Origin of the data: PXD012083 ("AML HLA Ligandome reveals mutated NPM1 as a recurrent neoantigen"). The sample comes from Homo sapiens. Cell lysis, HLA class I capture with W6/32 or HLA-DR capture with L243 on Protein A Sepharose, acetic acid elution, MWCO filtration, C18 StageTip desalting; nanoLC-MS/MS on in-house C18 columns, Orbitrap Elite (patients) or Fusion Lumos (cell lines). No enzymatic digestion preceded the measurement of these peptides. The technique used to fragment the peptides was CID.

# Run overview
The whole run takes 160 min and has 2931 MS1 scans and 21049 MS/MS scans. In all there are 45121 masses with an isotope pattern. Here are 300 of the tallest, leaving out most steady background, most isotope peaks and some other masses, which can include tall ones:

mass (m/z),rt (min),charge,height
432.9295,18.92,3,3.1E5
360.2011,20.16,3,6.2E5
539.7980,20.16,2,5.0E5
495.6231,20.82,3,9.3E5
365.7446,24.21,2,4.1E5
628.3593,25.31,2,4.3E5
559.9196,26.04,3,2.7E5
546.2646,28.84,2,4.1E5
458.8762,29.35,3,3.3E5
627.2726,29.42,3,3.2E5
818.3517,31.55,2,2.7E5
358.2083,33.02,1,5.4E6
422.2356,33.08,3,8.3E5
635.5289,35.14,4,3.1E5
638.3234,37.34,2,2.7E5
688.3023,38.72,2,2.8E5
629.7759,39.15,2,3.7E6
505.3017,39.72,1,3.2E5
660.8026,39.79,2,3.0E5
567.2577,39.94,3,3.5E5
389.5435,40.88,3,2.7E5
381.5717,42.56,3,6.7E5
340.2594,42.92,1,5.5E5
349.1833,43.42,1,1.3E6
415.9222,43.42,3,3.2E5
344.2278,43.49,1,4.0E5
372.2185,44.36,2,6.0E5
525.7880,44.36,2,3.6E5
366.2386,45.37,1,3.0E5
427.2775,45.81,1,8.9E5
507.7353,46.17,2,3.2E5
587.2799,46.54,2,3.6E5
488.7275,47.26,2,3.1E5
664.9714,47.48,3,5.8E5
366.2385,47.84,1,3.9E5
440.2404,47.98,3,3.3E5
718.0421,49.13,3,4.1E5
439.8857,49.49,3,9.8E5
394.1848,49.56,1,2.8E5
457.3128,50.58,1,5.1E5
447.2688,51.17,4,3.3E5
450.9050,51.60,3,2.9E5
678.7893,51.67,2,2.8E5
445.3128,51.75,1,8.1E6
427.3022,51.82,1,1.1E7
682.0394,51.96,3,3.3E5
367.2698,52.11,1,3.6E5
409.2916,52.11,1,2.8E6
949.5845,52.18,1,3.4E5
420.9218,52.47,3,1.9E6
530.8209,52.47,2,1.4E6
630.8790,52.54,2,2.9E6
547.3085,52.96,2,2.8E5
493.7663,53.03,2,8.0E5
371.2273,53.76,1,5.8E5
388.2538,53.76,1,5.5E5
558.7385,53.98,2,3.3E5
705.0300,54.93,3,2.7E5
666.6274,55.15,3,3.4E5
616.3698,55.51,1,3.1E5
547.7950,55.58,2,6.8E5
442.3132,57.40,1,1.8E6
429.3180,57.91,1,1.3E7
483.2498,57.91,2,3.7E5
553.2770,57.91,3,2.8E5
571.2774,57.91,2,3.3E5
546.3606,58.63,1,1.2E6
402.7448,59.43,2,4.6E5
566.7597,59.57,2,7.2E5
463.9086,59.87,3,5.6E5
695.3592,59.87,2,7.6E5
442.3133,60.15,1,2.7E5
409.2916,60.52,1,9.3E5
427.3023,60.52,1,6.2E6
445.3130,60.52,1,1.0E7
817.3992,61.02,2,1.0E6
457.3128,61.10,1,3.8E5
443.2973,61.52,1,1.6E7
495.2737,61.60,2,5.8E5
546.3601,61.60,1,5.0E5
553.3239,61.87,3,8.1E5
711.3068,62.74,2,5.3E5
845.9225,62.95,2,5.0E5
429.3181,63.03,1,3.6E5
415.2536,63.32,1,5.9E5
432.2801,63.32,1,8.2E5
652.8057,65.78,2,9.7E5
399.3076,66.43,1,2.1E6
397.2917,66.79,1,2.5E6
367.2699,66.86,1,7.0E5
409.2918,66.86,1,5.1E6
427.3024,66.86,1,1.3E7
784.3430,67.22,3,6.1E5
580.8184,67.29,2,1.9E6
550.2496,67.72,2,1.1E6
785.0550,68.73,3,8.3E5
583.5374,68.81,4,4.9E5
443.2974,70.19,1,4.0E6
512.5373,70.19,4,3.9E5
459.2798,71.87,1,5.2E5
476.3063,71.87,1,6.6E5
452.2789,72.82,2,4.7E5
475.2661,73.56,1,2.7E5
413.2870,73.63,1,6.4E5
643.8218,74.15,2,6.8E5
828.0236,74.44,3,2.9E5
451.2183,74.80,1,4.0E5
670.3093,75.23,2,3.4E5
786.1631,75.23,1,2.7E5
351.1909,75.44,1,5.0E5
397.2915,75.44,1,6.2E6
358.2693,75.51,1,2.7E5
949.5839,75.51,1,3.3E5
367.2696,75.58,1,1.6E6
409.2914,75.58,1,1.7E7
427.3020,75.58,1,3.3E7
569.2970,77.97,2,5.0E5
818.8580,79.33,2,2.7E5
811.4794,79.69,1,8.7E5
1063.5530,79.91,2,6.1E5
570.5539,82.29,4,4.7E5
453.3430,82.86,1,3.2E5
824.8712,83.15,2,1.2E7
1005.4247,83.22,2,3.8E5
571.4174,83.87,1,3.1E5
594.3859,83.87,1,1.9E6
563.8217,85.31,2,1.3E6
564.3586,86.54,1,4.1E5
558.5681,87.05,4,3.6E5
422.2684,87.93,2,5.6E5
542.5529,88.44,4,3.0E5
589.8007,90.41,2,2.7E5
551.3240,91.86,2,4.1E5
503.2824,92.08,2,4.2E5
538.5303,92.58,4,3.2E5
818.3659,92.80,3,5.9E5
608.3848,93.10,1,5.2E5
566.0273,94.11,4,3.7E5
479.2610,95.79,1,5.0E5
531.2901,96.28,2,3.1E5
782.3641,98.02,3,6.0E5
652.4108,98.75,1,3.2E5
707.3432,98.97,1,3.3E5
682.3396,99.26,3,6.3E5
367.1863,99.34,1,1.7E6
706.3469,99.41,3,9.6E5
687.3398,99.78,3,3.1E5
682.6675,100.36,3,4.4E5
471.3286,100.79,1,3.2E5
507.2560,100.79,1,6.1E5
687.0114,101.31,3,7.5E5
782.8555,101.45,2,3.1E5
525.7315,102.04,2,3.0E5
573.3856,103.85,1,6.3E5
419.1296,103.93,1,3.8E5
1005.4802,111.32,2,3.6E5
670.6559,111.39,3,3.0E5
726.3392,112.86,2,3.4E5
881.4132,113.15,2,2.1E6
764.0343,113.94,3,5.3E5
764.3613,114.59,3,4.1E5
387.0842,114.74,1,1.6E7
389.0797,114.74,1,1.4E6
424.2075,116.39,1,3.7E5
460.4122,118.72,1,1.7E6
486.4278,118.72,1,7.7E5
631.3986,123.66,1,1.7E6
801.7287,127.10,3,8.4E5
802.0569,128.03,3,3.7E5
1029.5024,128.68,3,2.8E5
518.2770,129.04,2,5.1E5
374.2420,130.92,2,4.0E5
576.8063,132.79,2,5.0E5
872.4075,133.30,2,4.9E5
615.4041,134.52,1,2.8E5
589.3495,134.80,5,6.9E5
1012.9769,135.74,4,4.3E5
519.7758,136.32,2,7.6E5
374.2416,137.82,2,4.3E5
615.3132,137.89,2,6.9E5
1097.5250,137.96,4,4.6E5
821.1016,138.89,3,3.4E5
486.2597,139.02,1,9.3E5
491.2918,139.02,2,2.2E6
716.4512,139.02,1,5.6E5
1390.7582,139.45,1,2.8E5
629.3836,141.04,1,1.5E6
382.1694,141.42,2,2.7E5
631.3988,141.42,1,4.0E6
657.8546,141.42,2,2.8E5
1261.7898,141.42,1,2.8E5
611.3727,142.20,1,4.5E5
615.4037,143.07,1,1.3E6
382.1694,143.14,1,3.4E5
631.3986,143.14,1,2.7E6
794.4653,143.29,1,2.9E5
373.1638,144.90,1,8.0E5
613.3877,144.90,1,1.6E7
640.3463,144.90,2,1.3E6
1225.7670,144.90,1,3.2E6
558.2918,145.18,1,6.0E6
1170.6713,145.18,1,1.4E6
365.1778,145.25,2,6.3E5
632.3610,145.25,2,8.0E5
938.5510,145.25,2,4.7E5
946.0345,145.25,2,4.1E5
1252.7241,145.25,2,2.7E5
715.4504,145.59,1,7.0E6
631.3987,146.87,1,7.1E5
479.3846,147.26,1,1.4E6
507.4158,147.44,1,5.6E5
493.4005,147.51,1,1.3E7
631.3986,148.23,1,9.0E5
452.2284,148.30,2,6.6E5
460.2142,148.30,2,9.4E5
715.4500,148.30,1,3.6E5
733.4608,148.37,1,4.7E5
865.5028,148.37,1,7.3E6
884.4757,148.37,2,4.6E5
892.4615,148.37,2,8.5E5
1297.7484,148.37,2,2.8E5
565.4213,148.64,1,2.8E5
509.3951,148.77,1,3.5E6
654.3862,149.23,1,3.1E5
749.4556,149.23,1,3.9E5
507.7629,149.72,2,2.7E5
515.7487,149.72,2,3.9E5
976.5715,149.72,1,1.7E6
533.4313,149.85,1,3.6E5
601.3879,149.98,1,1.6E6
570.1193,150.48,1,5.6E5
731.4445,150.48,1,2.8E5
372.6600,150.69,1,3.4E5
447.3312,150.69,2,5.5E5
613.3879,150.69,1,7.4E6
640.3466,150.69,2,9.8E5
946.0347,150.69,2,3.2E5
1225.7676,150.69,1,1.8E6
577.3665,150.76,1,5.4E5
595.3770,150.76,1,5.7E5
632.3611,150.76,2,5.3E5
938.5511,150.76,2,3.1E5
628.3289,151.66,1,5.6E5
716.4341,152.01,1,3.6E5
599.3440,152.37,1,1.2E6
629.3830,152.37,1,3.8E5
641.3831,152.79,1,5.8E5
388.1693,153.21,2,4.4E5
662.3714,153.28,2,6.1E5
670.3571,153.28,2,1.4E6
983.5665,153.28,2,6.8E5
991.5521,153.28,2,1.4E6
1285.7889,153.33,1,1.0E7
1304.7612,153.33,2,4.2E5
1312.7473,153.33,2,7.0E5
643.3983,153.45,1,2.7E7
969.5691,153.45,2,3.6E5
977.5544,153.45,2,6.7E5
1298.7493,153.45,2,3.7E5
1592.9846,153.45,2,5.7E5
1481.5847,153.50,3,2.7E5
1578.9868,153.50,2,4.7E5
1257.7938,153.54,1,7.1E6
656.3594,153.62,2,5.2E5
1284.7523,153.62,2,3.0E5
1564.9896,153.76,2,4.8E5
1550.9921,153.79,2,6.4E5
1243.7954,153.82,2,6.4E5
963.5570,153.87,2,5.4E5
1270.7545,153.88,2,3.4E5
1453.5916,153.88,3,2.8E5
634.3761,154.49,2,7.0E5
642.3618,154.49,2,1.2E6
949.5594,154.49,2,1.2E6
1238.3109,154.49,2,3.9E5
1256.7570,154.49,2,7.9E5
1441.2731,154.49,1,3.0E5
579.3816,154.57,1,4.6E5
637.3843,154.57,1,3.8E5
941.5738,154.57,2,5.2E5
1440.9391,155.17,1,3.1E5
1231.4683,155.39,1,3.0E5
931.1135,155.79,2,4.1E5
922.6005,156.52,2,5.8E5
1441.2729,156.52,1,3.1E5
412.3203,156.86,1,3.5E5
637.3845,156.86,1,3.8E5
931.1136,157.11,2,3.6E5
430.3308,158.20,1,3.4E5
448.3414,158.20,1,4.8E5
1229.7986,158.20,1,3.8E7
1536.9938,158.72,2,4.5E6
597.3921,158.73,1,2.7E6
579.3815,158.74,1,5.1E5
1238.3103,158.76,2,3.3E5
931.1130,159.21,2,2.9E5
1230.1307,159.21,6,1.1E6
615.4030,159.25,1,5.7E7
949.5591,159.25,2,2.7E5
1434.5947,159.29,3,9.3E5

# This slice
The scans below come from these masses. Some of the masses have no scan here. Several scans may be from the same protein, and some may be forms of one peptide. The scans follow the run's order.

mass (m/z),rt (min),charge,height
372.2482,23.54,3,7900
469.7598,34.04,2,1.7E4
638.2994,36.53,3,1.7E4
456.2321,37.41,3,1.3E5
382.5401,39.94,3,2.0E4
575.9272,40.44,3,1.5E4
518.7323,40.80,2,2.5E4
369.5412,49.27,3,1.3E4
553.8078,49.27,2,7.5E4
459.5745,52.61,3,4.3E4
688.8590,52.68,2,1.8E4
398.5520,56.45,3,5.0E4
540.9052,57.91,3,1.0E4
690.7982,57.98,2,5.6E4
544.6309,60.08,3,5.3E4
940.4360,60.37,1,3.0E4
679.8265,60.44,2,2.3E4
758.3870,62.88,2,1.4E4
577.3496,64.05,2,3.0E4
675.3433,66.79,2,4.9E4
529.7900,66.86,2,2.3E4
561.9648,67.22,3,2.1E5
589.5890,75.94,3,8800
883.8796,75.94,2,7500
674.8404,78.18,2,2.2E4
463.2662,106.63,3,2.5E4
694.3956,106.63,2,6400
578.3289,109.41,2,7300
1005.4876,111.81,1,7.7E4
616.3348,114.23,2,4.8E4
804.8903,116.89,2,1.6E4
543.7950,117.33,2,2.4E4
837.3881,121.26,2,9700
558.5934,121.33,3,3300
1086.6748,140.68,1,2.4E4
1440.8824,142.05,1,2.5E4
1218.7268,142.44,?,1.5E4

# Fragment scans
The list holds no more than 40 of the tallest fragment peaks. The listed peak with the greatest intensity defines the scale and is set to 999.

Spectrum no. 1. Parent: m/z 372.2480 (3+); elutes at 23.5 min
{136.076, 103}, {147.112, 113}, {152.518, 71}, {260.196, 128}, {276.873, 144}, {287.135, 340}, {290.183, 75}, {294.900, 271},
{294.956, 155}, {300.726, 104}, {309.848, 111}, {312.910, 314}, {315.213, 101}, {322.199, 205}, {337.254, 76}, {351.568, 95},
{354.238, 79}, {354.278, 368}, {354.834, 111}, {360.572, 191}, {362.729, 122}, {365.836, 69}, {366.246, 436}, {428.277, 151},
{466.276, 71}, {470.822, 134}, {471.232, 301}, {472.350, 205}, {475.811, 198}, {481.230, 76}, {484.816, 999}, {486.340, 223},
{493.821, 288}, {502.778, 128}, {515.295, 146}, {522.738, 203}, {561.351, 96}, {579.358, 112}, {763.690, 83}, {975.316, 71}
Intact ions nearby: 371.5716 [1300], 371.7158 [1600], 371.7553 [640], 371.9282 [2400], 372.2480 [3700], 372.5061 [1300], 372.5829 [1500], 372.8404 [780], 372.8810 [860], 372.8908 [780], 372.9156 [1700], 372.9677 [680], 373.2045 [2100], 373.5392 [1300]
ID: (ac)-TSRKKVLLK - 99%
Source protein: Ras-related protein Rab-7a (RAB7A, P51149)
What each peak is: 484.816 is b8 2+; 366.246 is p-H2O 3+; 486.340 is y8 2+; 322.199 is b5 2+; 472.350 is y4; 475.811 is b8-H2O 2+; 428.277 is b7 2+; 515.295 is b4; 260.196 is y2; 362.729 is b6-H2O 2+; 147.112 is y1; 300.726 is y5 2+

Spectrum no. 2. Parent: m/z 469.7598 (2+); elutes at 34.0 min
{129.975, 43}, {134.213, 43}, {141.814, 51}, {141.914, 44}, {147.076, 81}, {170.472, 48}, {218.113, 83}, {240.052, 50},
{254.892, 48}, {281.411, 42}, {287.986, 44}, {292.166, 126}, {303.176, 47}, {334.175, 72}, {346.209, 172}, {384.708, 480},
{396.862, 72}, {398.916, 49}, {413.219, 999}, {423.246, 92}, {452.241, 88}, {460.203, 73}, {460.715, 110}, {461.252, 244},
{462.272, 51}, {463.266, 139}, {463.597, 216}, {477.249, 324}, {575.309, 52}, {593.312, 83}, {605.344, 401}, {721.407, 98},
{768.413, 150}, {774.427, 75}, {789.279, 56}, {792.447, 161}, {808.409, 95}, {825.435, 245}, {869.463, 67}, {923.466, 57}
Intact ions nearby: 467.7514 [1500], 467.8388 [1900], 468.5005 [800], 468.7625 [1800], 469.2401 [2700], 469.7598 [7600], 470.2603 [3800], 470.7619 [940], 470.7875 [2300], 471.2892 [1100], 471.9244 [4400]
ID: IGYKMKAQ - 98%
Source protein: Estradiol 17-beta-dehydrogenase 11 (HSD17B11, Q8NBQ5)
What each peak is: 413.219 is y7 2+; 384.708 is y6 2+; 605.344 is y5; 477.249 is y4; 825.435 is y7; 461.252 is p-NH3 2+; 346.209 is y3; 792.447 is b7; 768.413 is y6; 292.166 is int(YK); 721.407 is b6; 808.409 is y7-NH3; 218.113 is y2; 593.312 is b5; 147.076 is y1; 774.427 is b7-H2O; 334.175 is b3; 462.272 is b4; 303.176 is y5 2+

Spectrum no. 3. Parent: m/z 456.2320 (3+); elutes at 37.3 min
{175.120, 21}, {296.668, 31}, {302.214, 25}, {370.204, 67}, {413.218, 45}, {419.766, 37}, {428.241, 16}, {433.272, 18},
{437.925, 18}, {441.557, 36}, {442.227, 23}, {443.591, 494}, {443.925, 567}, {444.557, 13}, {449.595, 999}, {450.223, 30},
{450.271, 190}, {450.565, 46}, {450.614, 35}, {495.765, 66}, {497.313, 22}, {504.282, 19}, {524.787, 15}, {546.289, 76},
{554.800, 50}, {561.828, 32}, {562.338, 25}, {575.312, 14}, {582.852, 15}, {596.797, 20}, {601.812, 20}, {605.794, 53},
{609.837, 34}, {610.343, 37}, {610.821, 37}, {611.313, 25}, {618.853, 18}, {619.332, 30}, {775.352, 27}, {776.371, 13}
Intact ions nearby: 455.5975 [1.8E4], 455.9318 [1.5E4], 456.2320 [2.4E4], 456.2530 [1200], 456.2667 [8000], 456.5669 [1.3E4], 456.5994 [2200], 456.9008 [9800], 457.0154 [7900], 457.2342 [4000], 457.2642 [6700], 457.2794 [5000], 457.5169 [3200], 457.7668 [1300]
ID: (ac)-SETSRTAFGGRR - 90%
Source protein: Coagulation factor XIII A chain (F13A1, P00488)
What each peak is: 546.289 is y10-NH3 2+; 370.204 is y10 3+; 495.765 is y9-NH3 2+; 554.800 is y10 2+; 450.565 is p-NH3 3+; 413.218 is y11 3+; 610.821 is y11-NH3 2+; 296.668 is y5 2+; 450.223 is p-H2O 3+; 619.332 is y11 2+; 775.352 is b7; 175.120 is y1; 596.797 is b11 2+; 504.282 is y9 2+; 428.241 is y4-NH3; 575.312 is y5-NH3

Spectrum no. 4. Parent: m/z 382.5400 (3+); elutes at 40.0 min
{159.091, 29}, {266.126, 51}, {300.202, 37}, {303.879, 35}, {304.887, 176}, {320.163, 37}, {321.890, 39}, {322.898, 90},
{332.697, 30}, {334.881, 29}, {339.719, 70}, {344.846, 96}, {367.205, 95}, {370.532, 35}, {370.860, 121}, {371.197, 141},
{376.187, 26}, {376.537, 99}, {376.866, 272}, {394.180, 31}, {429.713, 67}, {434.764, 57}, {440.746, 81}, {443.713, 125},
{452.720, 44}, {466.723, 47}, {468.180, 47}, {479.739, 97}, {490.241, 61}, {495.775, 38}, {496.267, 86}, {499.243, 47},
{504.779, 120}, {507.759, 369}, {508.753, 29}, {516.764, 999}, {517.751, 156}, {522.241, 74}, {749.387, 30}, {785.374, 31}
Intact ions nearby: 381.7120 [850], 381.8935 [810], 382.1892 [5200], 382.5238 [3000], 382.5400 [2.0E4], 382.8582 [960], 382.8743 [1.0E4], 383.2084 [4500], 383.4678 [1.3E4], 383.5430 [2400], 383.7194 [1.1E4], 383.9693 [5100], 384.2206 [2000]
ID: HQSDRYVKI - 99%
Source protein: Large ribosomal subunit protein eL32 (RPL32, P62910)
What each peak is: 507.759 is b8 2+; 376.866 is p-NH3 3+; 443.713 is b7 2+; 504.779 is y8 2+; 376.537 is p-H2O 3+; 496.267 is y8-NH3 2+; 440.746 is y7 2+; 339.719 is y5 2+; 266.126 is b2; 499.243 is b8-NH3 2+; 468.180 is b4; 495.775 is y8-H2O 2+; 394.180 is b6 2+

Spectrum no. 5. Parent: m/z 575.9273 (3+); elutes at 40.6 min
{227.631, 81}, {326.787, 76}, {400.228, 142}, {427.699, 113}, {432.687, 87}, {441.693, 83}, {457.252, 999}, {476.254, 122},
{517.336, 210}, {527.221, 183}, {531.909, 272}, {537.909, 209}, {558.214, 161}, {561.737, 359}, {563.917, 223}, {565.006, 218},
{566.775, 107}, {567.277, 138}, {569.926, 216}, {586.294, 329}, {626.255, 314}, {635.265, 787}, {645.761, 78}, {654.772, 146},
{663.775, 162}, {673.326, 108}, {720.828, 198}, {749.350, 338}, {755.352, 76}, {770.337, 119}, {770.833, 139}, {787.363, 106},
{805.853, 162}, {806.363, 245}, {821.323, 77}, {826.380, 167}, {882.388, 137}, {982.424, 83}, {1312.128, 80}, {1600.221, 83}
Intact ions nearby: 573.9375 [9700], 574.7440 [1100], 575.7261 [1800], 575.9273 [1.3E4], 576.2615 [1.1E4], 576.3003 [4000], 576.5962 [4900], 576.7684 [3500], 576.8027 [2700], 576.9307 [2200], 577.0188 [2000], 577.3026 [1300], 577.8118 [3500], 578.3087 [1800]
ID: GGGGGGGRYYGGGSEGGRAP - 99%
Source protein: Heterogeneous nuclear ribonucleoprotein L (HNRNPL, P14866)
What each peak is: 457.252 is y5; 635.265 is b15 2+; 561.737 is b14-H2O 2+; 749.350 is y16 2+; 586.294 is y6; 626.255 is b15-H2O 2+; 806.363 is y18 2+; 569.926 is p-H2O 3+; 537.909 is y18 3+; 720.828 is y15 2+; 527.221 is b13 2+; 826.380 is y10-H2O; 805.853 is b19 2+; 663.775 is b16 2+; 654.772 is b16-H2O 2+; 400.228 is y4; 770.833 is b18 2+ isotope; 882.388 is b10; 770.337 is b18 2+; 673.326 is y7; 787.363 is y9; 432.687 is b10-H2O 2+; 441.693 is b10 2+

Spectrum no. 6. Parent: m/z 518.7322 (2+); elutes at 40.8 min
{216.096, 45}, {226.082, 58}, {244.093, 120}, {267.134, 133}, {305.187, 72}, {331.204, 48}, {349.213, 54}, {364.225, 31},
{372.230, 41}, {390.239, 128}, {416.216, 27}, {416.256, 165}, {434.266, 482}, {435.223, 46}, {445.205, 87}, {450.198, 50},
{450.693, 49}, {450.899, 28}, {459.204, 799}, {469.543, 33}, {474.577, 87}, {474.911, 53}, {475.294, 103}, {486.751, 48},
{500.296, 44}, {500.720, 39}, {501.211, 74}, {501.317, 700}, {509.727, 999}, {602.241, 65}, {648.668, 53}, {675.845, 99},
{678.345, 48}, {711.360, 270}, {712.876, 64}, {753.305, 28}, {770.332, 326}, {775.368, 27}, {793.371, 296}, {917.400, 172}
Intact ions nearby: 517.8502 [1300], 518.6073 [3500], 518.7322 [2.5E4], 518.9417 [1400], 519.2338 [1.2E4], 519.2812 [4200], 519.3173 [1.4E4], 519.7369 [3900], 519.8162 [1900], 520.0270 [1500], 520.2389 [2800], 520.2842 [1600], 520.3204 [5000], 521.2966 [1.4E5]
ID: NEDKDPAFT - 99%
Source protein: Cysteine-rich secretory protein 3 (CRISP3, P54108)
What each peak is: 509.727 is p-H2O 2+; 459.204 is b8 2+; 770.332 is b7; 793.371 is y7; 917.400 is b8; 267.134 is y2; 244.093 is b2; 602.241 is b5; 226.082 is b2-H2O; 450.198 is b8-H2O 2+; 450.693 is b8-NH3 2+; 678.345 is y6; 435.223 is y4; 216.096 is a2; 753.305 is b7-NH3; 775.368 is y7-H2O

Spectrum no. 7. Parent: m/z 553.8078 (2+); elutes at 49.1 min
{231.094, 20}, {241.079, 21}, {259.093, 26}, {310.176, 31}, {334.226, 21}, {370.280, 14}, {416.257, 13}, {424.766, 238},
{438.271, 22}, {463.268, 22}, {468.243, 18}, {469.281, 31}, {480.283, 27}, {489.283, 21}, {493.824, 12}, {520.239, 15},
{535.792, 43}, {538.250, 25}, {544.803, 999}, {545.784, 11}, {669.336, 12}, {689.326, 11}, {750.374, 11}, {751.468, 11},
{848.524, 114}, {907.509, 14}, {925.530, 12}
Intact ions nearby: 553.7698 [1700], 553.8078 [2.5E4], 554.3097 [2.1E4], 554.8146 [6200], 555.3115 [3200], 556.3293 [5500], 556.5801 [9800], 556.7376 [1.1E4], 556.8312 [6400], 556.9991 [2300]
ID: EEPTVIKKY - 99%
Source protein: Sorting nexin-5 (SNX5, Q9Y5X3)
What each peak is: 544.803 is p-H2O 2+; 424.766 is y7 2+; 848.524 is y7; 310.176 is y2; 480.283 is y8-H2O 2+; 259.093 is b2; 538.250 is b5-H2O; 438.271 is y3; 463.268 is b8 2+; 241.079 is b2-H2O; 489.283 is y8 2+; 231.094 is a2; 907.509 is b8-H2O; 370.280 is int(IKK); 416.257 is y7-NH3 2+; 925.530 is b8; 669.336 is b6; 751.468 is y6

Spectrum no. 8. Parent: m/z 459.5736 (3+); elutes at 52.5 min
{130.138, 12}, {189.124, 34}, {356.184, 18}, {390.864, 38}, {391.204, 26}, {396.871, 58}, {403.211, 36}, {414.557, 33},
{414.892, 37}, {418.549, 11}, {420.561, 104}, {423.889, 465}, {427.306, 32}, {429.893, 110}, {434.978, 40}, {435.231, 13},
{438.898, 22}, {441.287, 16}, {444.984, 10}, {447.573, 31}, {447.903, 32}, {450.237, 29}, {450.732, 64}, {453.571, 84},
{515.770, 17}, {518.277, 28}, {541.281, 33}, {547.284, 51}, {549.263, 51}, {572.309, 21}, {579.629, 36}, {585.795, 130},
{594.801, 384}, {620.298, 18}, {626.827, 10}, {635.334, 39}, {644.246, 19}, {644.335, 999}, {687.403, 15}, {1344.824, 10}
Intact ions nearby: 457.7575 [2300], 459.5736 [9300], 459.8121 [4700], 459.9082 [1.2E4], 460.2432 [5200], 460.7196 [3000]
ID: GMRGAFGKPQGTVA - 90%
Source protein: Large ribosomal subunit protein uL16 (RPL10, P27635) (or a close relative)
What each peak is: 644.335 is b13 2+; 594.801 is b12 2+; 585.795 is b12-H2O 2+; 453.571 is p-H2O 3+; 635.334 is b13-H2O 2+; 403.211 is b8 2+; 189.124 is y2; 572.309 is y6; 620.298 is b6; 515.770 is b10 2+

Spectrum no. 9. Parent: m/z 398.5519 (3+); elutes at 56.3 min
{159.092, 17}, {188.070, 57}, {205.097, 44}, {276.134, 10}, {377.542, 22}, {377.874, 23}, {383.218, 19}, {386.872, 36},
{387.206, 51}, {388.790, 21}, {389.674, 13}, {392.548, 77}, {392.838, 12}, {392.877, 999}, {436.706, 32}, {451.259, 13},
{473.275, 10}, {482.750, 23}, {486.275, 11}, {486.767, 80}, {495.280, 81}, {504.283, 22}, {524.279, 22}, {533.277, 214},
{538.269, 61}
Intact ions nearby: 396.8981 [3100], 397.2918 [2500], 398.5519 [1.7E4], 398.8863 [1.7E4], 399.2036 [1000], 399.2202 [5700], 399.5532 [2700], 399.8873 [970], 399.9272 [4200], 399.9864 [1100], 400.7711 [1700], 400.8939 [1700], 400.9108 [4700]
ID: KTQREKFAW - 85%; else other - 15%
What each peak is: 392.877 is p-NH3 3+; 533.277 is y8 2+; 495.280 is b8 2+; 486.767 is b8-NH3 2+; 392.548 is p-H2O 3+; 205.097 is y1; 482.750 is y7 2+; 159.092 is imm W; 486.275 is b8-H2O 2+; 276.134 is y2

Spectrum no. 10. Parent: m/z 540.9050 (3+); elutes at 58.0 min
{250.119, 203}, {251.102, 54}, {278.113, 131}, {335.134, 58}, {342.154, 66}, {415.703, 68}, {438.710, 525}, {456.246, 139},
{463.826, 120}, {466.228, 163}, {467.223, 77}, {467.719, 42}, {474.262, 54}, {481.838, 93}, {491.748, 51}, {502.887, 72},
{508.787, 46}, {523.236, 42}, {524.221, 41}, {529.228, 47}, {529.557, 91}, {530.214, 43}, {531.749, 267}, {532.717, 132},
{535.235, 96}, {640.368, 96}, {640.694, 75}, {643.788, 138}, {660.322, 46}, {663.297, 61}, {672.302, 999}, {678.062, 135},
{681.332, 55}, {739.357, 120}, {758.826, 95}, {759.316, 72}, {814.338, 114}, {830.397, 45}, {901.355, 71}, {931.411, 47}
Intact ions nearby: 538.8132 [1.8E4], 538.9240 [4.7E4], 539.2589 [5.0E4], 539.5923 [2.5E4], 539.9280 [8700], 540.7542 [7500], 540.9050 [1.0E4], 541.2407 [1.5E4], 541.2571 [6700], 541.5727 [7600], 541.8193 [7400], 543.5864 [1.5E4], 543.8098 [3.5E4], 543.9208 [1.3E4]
ID: NYGPGHGYDGEERAV - 90%
Source protein: Protein lifeguard 3 (TMBIM1, Q969X1)
What each peak is: 672.302 is y13 2+; 250.119 is a2; 643.788 is y12 2+; 278.113 is b2; 535.235 is p-NH3 3+; 502.887 is y14 3+; 342.154 is b7 2+; 663.297 is y13-H2O 2+; 335.134 is b3; 474.262 is y4; 660.322 is y6

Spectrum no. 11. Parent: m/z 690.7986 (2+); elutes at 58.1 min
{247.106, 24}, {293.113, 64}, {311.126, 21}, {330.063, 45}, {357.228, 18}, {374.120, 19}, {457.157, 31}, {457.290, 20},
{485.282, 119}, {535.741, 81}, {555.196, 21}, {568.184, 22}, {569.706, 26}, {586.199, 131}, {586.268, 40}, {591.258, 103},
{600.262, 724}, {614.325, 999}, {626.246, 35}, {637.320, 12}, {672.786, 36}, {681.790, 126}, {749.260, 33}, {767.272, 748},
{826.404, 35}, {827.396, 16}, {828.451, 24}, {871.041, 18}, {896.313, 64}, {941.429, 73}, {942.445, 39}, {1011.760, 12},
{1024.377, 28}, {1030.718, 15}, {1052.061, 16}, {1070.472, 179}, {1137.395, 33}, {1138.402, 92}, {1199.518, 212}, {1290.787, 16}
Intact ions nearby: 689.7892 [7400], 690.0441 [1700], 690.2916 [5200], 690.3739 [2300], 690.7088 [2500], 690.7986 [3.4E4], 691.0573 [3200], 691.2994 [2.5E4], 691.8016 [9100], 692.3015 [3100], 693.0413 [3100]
ID: RLSGAEPDDEEY - 99%
Source protein: Vacuole membrane protein 1 (VMP1, Q96GC9)
What each peak is: 614.325 is b6; 767.272 is y6; 600.262 is b11 2+; 1199.518 is b11; 1070.472 is b10; 586.199 is int(PDDEE); 681.790 is p-H2O 2+; 485.282 is b5; 591.258 is b11-H2O 2+; 535.741 is b10 2+; 941.429 is b9; 896.313 is y7; 293.113 is y2-H2O; 826.404 is b8; 749.260 is y6-H2O; 457.157 is int(EPDD); 1024.377 is y9; 311.126 is y2; 555.196 is y4; 457.290 is a5; 374.120 is int(DEE); 357.228 is b3

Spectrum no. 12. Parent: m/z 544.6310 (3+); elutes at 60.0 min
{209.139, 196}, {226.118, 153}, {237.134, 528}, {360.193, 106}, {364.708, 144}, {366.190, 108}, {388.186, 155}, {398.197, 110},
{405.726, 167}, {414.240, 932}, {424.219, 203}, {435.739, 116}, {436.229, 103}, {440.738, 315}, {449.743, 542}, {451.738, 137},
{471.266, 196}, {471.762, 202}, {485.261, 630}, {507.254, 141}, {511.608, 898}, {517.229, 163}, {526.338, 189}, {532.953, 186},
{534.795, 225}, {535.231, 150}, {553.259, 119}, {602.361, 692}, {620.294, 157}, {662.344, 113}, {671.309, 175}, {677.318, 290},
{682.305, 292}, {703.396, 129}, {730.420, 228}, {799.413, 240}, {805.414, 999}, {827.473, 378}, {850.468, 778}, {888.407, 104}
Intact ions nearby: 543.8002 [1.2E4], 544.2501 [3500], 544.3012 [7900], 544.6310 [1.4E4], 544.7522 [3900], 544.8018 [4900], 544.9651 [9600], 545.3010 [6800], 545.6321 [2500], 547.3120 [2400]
ID: GMRGAFGKPQGTVARV - 90%
Source protein: Large ribosomal subunit protein uL16 (RPL10, P27635) (or a close relative)
What each peak is: 805.414 is b8; 414.240 is y8 2+; 602.361 is y6; 827.473 is y8; 677.318 is b7; 730.420 is y7; 405.726 is y8-NH3 2+; 620.294 is b6; 507.254 is b10-NH3 2+; 451.738 is b9 2+

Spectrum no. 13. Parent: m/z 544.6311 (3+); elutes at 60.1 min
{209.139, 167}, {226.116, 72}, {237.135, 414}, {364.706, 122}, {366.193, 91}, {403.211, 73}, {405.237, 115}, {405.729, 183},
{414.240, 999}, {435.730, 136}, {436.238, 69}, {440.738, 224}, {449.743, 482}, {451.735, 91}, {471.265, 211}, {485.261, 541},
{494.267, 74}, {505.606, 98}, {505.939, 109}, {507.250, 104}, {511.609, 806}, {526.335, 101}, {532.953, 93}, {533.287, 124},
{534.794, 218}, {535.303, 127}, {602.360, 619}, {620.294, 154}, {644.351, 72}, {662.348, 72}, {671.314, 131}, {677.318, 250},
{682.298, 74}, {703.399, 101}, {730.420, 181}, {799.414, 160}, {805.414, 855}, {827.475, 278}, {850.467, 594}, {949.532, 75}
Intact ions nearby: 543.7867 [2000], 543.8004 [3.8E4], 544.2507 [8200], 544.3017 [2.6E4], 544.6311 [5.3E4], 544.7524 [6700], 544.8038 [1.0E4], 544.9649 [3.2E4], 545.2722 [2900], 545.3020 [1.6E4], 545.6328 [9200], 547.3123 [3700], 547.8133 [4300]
Same precursor as scan 12 and at about the same time. The peaks in common include scan 12's b6, b7, b8, b9 2+, y6, y7, y8 and y8 2+.
ID: GMRGAFGKPQGTVARV - 90%
Source protein: Large ribosomal subunit protein uL16 (RPL10, P27635) (or a close relative)
What each peak is: 414.240 is y8 2+; 805.414 is b8; 602.360 is y6; 827.475 is y8; 677.318 is b7; 405.729 is y8-NH3 2+; 730.420 is y7; 620.294 is b6; 405.237 is y8-H2O 2+; 507.250 is b10-NH3 2+; 451.735 is b9 2+; 403.211 is b8 2+; 226.116 is int(PQ)

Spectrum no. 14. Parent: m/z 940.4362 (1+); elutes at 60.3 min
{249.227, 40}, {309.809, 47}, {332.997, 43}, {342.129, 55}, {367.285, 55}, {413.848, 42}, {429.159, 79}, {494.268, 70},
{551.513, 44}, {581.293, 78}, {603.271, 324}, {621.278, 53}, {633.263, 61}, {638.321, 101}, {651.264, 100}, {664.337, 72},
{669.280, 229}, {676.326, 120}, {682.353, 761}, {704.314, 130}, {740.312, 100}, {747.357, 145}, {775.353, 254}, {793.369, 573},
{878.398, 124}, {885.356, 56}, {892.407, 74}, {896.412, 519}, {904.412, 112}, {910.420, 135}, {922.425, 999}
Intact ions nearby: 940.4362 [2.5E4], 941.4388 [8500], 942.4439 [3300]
ID: (ac)-SETSRTAF - 99%
Source protein: Coagulation factor XIII A chain (F13A1, P00488)
What each peak is: 922.425 is p-H2O; 682.353 is y6; 793.369 is y7-H2O; 603.271 is b5; 775.353 is b7; 747.357 is a7; 704.314 is b6; 676.326 is a6; 429.159 is b4-H2O; 581.293 is y5; 664.337 is y6-H2O; 494.268 is y4

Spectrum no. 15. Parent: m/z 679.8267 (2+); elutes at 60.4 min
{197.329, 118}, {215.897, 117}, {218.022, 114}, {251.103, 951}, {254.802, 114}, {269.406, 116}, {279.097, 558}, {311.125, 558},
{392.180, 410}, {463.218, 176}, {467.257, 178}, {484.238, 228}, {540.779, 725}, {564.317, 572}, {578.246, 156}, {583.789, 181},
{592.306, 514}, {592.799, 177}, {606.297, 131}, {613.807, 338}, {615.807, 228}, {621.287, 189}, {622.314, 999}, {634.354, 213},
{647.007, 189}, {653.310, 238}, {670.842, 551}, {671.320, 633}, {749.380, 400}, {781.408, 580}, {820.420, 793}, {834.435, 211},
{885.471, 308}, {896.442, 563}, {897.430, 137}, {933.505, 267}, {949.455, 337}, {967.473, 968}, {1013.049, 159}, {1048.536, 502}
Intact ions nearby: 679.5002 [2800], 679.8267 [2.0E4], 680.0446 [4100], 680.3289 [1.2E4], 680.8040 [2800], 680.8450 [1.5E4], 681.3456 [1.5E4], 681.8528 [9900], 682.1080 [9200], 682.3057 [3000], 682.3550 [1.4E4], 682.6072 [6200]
ID: DYIADKKDVYE - 99%
Source protein: Acyl carrier protein, mitochondrial (NDUFAB1, O14561)
What each peak is: 622.314 is y10 2+; 967.473 is y8; 251.103 is a2; 540.779 is y9 2+; 671.320 is p-NH3 2+; 781.408 is y6; 896.442 is y7; 311.125 is y2; 279.097 is b2; 1048.536 is b9; 392.180 is b3; 613.807 is y10-NH3 2+; 949.455 is b8; 653.310 is y5; 484.238 is y8 2+; 834.435 is b7; 463.218 is b4; 578.246 is b5; 606.297 is b10 2+

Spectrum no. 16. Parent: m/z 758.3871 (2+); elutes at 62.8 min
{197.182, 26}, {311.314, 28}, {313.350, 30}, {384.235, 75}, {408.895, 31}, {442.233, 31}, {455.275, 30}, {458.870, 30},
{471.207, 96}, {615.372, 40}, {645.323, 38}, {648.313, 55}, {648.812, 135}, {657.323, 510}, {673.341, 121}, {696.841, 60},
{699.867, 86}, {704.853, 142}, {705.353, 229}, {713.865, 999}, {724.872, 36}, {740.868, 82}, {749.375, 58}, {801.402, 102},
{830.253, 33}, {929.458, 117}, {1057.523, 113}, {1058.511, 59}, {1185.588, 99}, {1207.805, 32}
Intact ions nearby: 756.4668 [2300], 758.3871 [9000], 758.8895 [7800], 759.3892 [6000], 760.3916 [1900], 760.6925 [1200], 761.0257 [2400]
ID: NIRASMQQQQQLA - 99%
Source protein: Chromatin target of PRMT1 protein (CHTOP, Q9Y3Y2)
What each peak is: 713.865 is b12 2+; 657.323 is b11 2+; 705.353 is b12-NH3 2+; 704.853 is b12-H2O 2+; 648.812 is b11-NH3 2+; 673.341 is b6; 929.458 is b8; 1057.523 is b9; 801.402 is b7; 1185.588 is b10; 384.235 is b3; 749.375 is p-H2O 2+; 648.313 is b11-H2O 2+; 442.233 is y4-NH3; 455.275 is b4

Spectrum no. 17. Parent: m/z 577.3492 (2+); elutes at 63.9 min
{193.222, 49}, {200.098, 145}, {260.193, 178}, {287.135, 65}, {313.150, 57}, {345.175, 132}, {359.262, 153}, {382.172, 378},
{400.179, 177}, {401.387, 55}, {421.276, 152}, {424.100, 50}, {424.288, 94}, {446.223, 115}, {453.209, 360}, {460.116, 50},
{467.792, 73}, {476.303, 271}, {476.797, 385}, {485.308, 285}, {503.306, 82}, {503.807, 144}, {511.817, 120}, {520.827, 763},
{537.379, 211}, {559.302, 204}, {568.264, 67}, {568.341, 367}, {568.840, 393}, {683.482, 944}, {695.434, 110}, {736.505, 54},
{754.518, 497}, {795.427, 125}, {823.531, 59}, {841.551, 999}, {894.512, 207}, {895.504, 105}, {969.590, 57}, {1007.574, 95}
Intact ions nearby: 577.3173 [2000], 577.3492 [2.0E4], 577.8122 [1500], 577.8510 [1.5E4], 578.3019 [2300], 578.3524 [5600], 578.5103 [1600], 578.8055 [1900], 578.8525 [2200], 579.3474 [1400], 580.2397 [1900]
ID: (ac)-AAQSAPKVVLK - 99%
Source protein: Chromatin target of PRMT1 protein (CHTOP, Q9Y3Y2)
What each peak is: 841.551 is y8; 683.482 is y6; 520.827 is y10 2+; 754.518 is y7; 568.840 is p-NH3 2+; 476.797 is y9-NH3 2+; 382.172 is b4-H2O; 568.341 is p-H2O 2+; 453.209 is b5-H2O; 485.308 is y9 2+; 476.303 is y9-H2O 2+; 894.512 is b9; 260.193 is y2; 400.179 is b4; 359.262 is y3; 421.276 is y8 2+; 795.427 is b8; 511.817 is y10-H2O 2+; 1007.574 is b10; 424.288 is int(PKVV); 568.264 is b6; 287.135 is int(AQS); 823.531 is y8-H2O; 969.590 is y9; 313.150 is b3

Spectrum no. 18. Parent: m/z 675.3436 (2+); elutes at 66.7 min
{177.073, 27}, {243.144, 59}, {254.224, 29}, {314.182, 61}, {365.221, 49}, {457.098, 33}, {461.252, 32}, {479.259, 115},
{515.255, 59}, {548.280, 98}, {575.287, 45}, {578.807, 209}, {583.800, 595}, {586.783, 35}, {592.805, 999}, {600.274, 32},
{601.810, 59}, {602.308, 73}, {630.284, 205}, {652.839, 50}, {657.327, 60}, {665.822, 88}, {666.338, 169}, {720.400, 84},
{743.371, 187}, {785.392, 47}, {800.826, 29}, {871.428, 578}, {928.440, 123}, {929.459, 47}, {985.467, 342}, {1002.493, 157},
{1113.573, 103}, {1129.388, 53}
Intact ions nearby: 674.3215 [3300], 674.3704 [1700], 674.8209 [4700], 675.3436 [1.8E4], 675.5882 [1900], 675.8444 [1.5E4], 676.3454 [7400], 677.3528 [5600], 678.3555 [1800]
ID: (ac)-SQTRDLQGGKAF - 99%
Source protein: Allograft inflammatory factor 1 (AIF1, P55008)
What each peak is: 592.805 is b11 2+; 583.800 is b11-H2O 2+; 871.428 is b7; 985.467 is b9; 630.284 is b5; 743.371 is b6; 666.338 is p-H2O 2+; 928.440 is b8; 479.259 is y5; 1113.573 is b10; 548.280 is b10-H2O 2+; 720.400 is y7; 602.308 is y11-NH3 2+; 314.182 is int(GGKA); 601.810 is y11-H2O 2+; 515.255 is b4; 243.144 is int(GGK); 365.221 is y3

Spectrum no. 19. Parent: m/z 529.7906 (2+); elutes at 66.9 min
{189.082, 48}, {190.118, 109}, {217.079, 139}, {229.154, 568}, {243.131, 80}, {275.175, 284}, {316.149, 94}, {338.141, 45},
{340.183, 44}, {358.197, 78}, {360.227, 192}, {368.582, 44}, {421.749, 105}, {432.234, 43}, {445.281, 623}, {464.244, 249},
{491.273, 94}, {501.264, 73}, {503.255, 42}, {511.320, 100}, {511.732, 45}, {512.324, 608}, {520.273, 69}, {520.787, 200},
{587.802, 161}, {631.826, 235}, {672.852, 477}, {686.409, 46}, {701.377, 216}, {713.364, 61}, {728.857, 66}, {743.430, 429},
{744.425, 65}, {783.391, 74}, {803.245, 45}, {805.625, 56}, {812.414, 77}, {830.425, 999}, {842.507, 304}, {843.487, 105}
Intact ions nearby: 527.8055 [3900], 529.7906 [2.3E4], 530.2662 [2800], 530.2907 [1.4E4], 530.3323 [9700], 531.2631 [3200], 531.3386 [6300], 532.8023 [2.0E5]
ID: TDVGKVTEPI - 99%
Source protein: Rho GTPase-activating protein 15 (ARHGAP15, Q53QZ3)
What each peak is: 830.425 is b8; 229.154 is y2; 743.430 is y7; 842.507 is y8; 464.244 is b9 2+; 701.377 is b7; 520.787 is p-H2O 2+; 217.079 is b2; 421.749 is y8 2+; 316.149 is b3; 358.197 is y3; 812.414 is b8-H2O; 501.264 is b5; 686.409 is y6; 340.183 is y3-H2O

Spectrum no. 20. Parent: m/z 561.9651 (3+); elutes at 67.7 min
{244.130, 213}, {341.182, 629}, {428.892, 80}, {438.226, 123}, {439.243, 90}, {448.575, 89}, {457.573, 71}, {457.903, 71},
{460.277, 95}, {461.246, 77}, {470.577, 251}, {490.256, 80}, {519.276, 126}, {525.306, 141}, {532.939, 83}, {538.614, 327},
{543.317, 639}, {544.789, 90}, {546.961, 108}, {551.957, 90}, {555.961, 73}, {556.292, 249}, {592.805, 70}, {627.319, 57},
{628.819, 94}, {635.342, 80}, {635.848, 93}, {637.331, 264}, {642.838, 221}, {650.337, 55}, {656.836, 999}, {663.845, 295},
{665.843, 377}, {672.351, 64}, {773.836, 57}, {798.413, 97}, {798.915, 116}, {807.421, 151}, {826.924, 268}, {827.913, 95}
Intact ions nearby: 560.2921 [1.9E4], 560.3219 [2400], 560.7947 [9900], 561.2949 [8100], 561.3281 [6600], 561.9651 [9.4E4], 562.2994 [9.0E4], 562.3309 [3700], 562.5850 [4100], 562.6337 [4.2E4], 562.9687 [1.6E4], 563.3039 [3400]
ID: PQPPPPPPPAAAQPPPGA - 60%; else other - 40%
Source protein: Striatin-interacting protein 1 (STRIP1, Q5VSL9), if the peptide is right
What each peak is: 341.182 is y4; 637.331 is y7; 556.292 is p-NH3 3+; 244.130 is y3; 438.226 is y5; 555.961 is p-H2O 3+

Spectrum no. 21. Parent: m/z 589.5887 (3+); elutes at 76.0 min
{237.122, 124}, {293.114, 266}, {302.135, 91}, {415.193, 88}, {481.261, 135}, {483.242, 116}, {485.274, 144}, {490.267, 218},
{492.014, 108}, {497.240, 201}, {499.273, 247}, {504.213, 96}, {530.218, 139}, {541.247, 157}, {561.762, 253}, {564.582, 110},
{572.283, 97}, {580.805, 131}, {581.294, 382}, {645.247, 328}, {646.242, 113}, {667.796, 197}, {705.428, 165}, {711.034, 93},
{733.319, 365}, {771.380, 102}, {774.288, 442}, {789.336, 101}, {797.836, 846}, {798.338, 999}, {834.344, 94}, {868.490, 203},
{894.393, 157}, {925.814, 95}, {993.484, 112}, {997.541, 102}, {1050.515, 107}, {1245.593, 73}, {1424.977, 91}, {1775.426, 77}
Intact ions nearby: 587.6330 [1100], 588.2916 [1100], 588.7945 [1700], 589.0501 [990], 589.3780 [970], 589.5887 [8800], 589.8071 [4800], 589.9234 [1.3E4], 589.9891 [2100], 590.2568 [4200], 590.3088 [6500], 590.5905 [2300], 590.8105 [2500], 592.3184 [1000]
ID: TAEMAKDFVEDDTTHG - 99%
Source protein: Structural maintenance of chromosomes protein 3 (SMC3, Q9UQE7)
What each peak is: 798.338 is y14 2+ isotope; 797.836 is y14 2+; 774.288 is y7; 733.319 is y13 2+; 645.247 is y6; 561.762 is b10 2+; 490.267 is int(KDFV); 497.240 is b9 2+; 667.796 is y12 2+; 894.393 is b8; 530.218 is y5; 993.484 is b9; 789.336 is y14-NH3 2+; 504.213 is b5; 302.135 is b3; 415.193 is y4

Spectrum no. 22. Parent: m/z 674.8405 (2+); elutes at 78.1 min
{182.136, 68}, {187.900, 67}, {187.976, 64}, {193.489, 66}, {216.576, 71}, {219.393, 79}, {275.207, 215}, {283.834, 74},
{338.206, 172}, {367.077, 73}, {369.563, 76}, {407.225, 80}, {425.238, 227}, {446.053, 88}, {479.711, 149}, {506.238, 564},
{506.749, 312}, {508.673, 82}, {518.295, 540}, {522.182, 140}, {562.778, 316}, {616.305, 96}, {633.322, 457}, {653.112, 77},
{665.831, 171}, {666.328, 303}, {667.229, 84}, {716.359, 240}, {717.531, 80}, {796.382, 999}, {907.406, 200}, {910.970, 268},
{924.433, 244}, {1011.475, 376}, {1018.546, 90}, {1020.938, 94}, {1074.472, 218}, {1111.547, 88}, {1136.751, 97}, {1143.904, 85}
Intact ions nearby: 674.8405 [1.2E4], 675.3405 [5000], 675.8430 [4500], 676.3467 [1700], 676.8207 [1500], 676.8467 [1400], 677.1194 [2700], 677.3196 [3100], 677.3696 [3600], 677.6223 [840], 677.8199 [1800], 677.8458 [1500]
ID: (pyro)-QLLSQYDNEKK - 99%
Source protein: Formin-like protein 1 (FMNL1, O95466)
What each peak is: 796.382 is y6; 506.238 is y8 2+; 518.295 is y4; 633.322 is y5; 1011.475 is y8; 562.778 is y9 2+; 666.328 is p-NH3 2+; 924.433 is y7; 716.359 is b6; 425.238 is b4; 1074.472 is b9; 275.207 is y2; 907.406 is y7-NH3; 338.206 is b3; 665.831 is p-H2O 2+; 522.182 is int(YDNE); 407.225 is b4-H2O

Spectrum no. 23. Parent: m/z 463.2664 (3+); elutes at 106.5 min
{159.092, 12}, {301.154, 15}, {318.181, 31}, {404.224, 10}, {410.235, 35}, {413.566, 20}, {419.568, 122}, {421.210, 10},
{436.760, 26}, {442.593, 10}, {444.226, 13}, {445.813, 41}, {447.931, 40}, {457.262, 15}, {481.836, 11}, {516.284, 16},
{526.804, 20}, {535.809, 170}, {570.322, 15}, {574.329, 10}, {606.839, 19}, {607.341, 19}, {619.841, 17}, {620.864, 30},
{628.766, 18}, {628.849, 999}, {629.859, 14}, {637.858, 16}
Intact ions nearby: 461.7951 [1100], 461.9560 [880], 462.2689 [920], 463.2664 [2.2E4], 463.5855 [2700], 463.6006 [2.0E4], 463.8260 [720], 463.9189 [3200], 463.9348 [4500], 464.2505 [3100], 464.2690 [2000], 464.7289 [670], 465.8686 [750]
ID: LPYRRSVPTWL - 90%
What each peak is: 628.849 is b10 2+; 535.809 is b9 2+; 318.181 is y2; 436.760 is b7 2+; 526.804 is b9-H2O 2+; 619.841 is b10-H2O 2+; 637.858 is y10 2+; 516.284 is y4; 457.262 is p-H2O 3+; 159.092 is imm W

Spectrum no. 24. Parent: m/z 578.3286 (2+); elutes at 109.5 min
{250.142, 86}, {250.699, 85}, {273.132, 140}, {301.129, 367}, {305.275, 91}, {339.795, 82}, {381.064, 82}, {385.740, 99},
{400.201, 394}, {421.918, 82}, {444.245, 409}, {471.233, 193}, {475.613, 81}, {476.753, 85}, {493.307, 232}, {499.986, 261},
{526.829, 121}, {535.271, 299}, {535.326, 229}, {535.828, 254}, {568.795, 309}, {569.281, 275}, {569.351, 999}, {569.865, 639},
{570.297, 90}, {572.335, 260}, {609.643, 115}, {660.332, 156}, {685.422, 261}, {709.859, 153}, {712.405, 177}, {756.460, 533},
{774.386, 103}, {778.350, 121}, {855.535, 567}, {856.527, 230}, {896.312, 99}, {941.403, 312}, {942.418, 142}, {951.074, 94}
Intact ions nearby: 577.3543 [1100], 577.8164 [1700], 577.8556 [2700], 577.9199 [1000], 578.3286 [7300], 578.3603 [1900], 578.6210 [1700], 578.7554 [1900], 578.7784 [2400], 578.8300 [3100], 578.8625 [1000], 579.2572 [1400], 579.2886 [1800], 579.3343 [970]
ID: NWVALKPSQI - 99%
Source protein: Formin-like protein 1 (FMNL1, O95466)
What each peak is: 855.535 is y8; 756.460 is y7; 444.245 is y4; 400.201 is b3; 301.129 is b2; 685.422 is y6; 572.335 is y5; 471.233 is b4; 712.405 is b6; 273.132 is a2

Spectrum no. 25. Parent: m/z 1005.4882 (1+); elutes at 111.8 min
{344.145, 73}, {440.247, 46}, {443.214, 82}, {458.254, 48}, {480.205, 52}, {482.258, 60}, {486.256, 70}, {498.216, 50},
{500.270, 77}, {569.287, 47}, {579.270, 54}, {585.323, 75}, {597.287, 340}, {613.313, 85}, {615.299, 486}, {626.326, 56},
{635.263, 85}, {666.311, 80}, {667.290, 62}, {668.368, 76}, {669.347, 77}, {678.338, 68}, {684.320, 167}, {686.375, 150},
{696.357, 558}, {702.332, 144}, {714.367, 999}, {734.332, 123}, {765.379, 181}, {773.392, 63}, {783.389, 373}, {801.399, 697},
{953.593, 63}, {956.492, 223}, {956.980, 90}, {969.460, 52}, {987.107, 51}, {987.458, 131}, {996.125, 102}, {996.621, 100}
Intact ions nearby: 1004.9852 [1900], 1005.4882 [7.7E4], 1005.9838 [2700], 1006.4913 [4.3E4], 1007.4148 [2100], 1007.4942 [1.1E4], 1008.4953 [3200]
ID: TAVVEDVSW - 99%
Source protein: Histone-binding protein RBBP4 (RBBP4, Q09028)
What each peak is: 714.367 is b7; 801.399 is b8; 696.357 is b7-H2O; 615.299 is b6; 783.389 is b8-H2O; 597.287 is b6-H2O; 686.375 is a7; 734.332 is y6; 635.263 is y5; 443.214 is int(VVED); 500.270 is b5; 344.145 is int(VED); 482.258 is b5-H2O

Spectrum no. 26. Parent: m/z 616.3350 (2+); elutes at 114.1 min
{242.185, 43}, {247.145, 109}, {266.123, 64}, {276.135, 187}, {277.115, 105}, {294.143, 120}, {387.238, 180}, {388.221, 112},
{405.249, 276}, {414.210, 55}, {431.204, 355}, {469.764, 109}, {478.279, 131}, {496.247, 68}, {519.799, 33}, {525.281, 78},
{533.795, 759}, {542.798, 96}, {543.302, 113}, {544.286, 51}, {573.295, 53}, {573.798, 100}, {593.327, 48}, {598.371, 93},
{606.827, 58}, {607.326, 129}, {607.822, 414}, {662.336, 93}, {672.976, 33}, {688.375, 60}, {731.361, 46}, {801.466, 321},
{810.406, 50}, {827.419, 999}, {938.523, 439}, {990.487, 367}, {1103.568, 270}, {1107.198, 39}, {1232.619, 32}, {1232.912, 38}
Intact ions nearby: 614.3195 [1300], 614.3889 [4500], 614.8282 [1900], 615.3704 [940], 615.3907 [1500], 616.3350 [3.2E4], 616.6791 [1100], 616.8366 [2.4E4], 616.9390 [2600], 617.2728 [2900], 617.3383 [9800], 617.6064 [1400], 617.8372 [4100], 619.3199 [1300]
ID: KLYPWIHQF - 99%
Source protein: Carnosine N-methyltransferase (CARNMT1, Q8N4J0)
What each peak is: 827.419 is y6; 533.795 is b8 2+; 938.523 is b7; 607.822 is p-NH3 2+; 990.487 is y7; 431.204 is y3; 801.466 is b6; 405.249 is b3; 1103.568 is y8; 276.135 is y2-H2O; 387.238 is b3-H2O; 607.326 is p-H2O 2+; 294.143 is y2; 388.221 is b3-NH3; 469.764 is b7 2+; 277.115 is y2-NH3; 662.336 is int(PWIHQ); 525.281 is b8-NH3 2+; 266.123 is int(HQ); 688.375 is b5; 414.210 is y6 2+; 544.286 is y4; 810.406 is y6-NH3; 242.185 is b2

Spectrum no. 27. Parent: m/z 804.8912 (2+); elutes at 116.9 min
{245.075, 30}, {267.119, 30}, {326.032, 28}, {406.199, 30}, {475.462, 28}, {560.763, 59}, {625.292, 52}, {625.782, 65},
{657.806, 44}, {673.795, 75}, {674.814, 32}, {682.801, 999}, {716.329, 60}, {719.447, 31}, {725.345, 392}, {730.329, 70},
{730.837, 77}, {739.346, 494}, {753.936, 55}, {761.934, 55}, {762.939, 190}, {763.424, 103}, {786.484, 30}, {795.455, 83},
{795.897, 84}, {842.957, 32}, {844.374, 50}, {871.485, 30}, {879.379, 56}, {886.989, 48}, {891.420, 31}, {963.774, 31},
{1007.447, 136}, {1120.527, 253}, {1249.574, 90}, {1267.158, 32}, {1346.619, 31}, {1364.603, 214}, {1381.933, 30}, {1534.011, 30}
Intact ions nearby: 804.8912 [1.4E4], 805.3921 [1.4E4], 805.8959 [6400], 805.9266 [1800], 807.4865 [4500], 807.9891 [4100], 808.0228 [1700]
ID: IYESDRDGAIEDII - 99%
Source protein: Formin-like protein 1 (FMNL1, O95466)
What each peak is: 682.801 is b12 2+; 739.346 is b13 2+; 1120.527 is b10; 1364.603 is b12; 1007.447 is b9; 1249.574 is b11; 795.897 is p-H2O 2+; 730.837 is b13-NH3 2+; 673.795 is b12-H2O 2+; 560.763 is b10 2+; 879.379 is b7; 625.292 is b11 2+; 657.806 is y12-H2O 2+; 406.199 is b3

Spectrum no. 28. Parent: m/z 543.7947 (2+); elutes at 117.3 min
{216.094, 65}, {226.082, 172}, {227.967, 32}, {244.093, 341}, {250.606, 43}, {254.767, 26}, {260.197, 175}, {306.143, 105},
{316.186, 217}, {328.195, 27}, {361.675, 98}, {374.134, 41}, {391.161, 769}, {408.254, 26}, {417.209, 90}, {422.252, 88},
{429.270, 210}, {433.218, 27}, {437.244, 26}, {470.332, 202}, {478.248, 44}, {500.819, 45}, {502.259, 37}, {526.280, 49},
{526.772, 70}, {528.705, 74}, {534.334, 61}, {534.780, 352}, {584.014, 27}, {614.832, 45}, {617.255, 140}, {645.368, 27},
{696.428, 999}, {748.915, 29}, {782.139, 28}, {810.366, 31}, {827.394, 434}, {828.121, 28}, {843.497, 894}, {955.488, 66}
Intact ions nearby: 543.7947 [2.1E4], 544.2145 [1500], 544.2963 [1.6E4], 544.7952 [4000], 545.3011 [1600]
ID: NEFPEPIKL - 99%
Source protein: Ras-related protein Rab-7a (RAB7A, P51149)
What each peak is: 696.428 is y6; 843.497 is y7; 391.161 is b3; 827.394 is b7; 244.093 is b2; 470.332 is y4; 260.197 is y2; 226.082 is b2-H2O; 617.255 is b5; 422.252 is y7 2+; 955.488 is b8; 478.248 is b8 2+; 374.134 is b3-NH3; 810.366 is b7-NH3

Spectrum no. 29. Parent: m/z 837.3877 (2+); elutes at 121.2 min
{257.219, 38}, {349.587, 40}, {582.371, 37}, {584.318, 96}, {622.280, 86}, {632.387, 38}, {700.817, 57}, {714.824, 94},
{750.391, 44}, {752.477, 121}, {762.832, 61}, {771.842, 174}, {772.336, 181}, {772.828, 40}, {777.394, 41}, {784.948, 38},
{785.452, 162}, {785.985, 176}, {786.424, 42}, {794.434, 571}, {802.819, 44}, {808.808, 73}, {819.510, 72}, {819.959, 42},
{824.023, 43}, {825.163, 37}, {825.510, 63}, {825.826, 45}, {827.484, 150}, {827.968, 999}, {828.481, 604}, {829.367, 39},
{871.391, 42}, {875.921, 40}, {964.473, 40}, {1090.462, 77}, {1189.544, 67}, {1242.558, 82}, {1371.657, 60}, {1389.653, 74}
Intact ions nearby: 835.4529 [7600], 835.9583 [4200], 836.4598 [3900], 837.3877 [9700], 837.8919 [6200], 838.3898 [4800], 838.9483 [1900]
ID: HFTVVGDDYHAWNI - 99%
Source protein: Voltage-gated hydrogen channel 1 (HVCN1, Q96D96)
What each peak is: 771.842 is b13 2+; 584.318 is b5; 714.824 is b12 2+; 1242.558 is b11; 1090.462 is y9; 1389.653 is y12; 1189.544 is y10; 762.832 is b13-H2O 2+; 1371.657 is y12-H2O; 871.391 is b8

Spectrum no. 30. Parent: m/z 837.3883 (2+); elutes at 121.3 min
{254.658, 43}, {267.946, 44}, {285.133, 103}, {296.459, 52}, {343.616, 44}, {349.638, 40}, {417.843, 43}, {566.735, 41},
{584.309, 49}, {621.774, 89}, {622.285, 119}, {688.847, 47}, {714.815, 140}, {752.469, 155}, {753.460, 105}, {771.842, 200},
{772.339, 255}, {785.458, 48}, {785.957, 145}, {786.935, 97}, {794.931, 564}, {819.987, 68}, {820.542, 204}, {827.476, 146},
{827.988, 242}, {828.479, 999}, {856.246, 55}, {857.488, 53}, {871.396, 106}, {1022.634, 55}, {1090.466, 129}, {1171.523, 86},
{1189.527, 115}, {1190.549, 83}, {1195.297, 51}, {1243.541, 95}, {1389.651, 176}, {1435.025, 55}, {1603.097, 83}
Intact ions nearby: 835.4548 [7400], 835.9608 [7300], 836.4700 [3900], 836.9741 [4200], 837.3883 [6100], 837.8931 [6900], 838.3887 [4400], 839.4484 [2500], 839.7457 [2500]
The same precursor as scan 29 and at about the same time. Shared peaks include that scan's b5, b8, b12 2+, b13 2+, y9, y10 and y12.
ID: HFTVVGDDYHAWNI - 99%
Source protein: Voltage-gated hydrogen channel 1 (HVCN1, Q96D96)
What each peak is: 772.339 is b13 2+ isotope; 771.842 is b13 2+; 1389.651 is y12; 714.815 is b12 2+; 1090.466 is y9; 1189.527 is y10; 871.396 is b8; 285.133 is b2; 621.774 is b11 2+; 1171.523 is b10; 584.309 is b5

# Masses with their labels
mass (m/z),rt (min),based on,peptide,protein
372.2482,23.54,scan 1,(ac)-TSRKKVLLK,RAB7A
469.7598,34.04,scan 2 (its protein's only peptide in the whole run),IGYKMKAQ,HSD17B11 (rests on one peptide)
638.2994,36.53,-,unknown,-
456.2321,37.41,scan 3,(ac)-SETSRTAFGGRR,F13A1
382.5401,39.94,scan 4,HQSDRYVKI,RPL32
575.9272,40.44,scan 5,GGGGGGGRYYGGGSEGGRAP,HNRNPL
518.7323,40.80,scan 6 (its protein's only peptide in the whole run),NEDKDPAFT,CRISP3 (rests on one peptide)
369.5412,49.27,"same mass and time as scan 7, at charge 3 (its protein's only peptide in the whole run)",EEPTVIKKY,SNX5 (rests on one peptide)
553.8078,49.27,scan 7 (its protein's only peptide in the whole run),EEPTVIKKY,SNX5 (rests on one peptide)
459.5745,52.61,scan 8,GMRGAFGKPQGTVA,RPL10 (or a close relative)
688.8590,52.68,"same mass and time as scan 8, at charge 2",GMRGAFGKPQGTVA,RPL10 (or a close relative)
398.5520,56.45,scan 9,KTQREKFAW,-
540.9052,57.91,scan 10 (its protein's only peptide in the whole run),NYGPGHGYDGEERAV,TMBIM1 (rests on one peptide)
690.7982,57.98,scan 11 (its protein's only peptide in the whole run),RLSGAEPDDEEY,VMP1 (rests on one peptide)
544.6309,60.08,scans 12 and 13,GMRGAFGKPQGTVARV,RPL10 (or a close relative)
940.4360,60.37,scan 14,(ac)-SETSRTAF,F13A1
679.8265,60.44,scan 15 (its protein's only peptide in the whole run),DYIADKKDVYE,NDUFAB1 (rests on one peptide)
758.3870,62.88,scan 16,NIRASMQQQQQLA,CHTOP
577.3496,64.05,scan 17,(ac)-AAQSAPKVVLK,CHTOP
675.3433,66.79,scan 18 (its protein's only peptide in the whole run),(ac)-SQTRDLQGGKAF,AIF1 (rests on one peptide)
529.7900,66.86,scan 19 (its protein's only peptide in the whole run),TDVGKVTEPI,ARHGAP15 (rests on one peptide)
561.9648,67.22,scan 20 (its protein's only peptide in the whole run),PQPPPPPPPAAAQPPPGA (uncertain),"STRIP1, if the peptide is right (rests on one peptide)"
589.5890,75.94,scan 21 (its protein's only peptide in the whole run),TAEMAKDFVEDDTTHG,SMC3 (rests on one peptide)
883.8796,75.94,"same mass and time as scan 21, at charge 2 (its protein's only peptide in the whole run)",TAEMAKDFVEDDTTHG,SMC3 (rests on one peptide)
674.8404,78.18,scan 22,(pyro)-QLLSQYDNEKK,FMNL1
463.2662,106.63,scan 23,LPYRRSVPTWL,-
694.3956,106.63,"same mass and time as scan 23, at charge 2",LPYRRSVPTWL,-
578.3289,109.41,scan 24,NWVALKPSQI,FMNL1
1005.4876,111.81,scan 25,TAVVEDVSW,RBBP4
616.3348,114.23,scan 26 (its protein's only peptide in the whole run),KLYPWIHQF,CARNMT1 (rests on one peptide)
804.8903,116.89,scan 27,IYESDRDGAIEDII,FMNL1
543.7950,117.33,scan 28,NEFPEPIKL,RAB7A
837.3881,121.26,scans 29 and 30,HFTVVGDDYHAWNI,HVCN1
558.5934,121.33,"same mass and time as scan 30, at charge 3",HFTVVGDDYHAWNI,HVCN1
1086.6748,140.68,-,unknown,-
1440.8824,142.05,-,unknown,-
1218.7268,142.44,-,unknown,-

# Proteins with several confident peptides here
- Scans 1 and 28: 2 peptides of Ras-related protein Rab-7a (RAB7A, P51149). These scans cover residues 2-10 and 184-192 of its 207 residues.
- Scans 3 and 14: 2 peptides of Coagulation factor XIII A chain (F13A1, P00488). These scans cover residues 2-13 of its 732 residues.
- Scans 8, 12 and 13: 2 peptides of Large ribosomal subunit protein uL16 (RPL10, P27635). These scans cover residues 114-129 of its 214 residues. Each could also come from a close relative.
- Scans 16 and 17: 2 peptides of Chromatin target of PRMT1 protein (CHTOP, Q9Y3Y2). These scans cover residues 2-12 and 36-48 of its 248 residues.
- Scans 22, 24 and 27: 3 peptides of Formin-like protein 1 (FMNL1, O95466). These scans cover residues 54-64, 646-655 and 1056-1069 of its 1100 residues.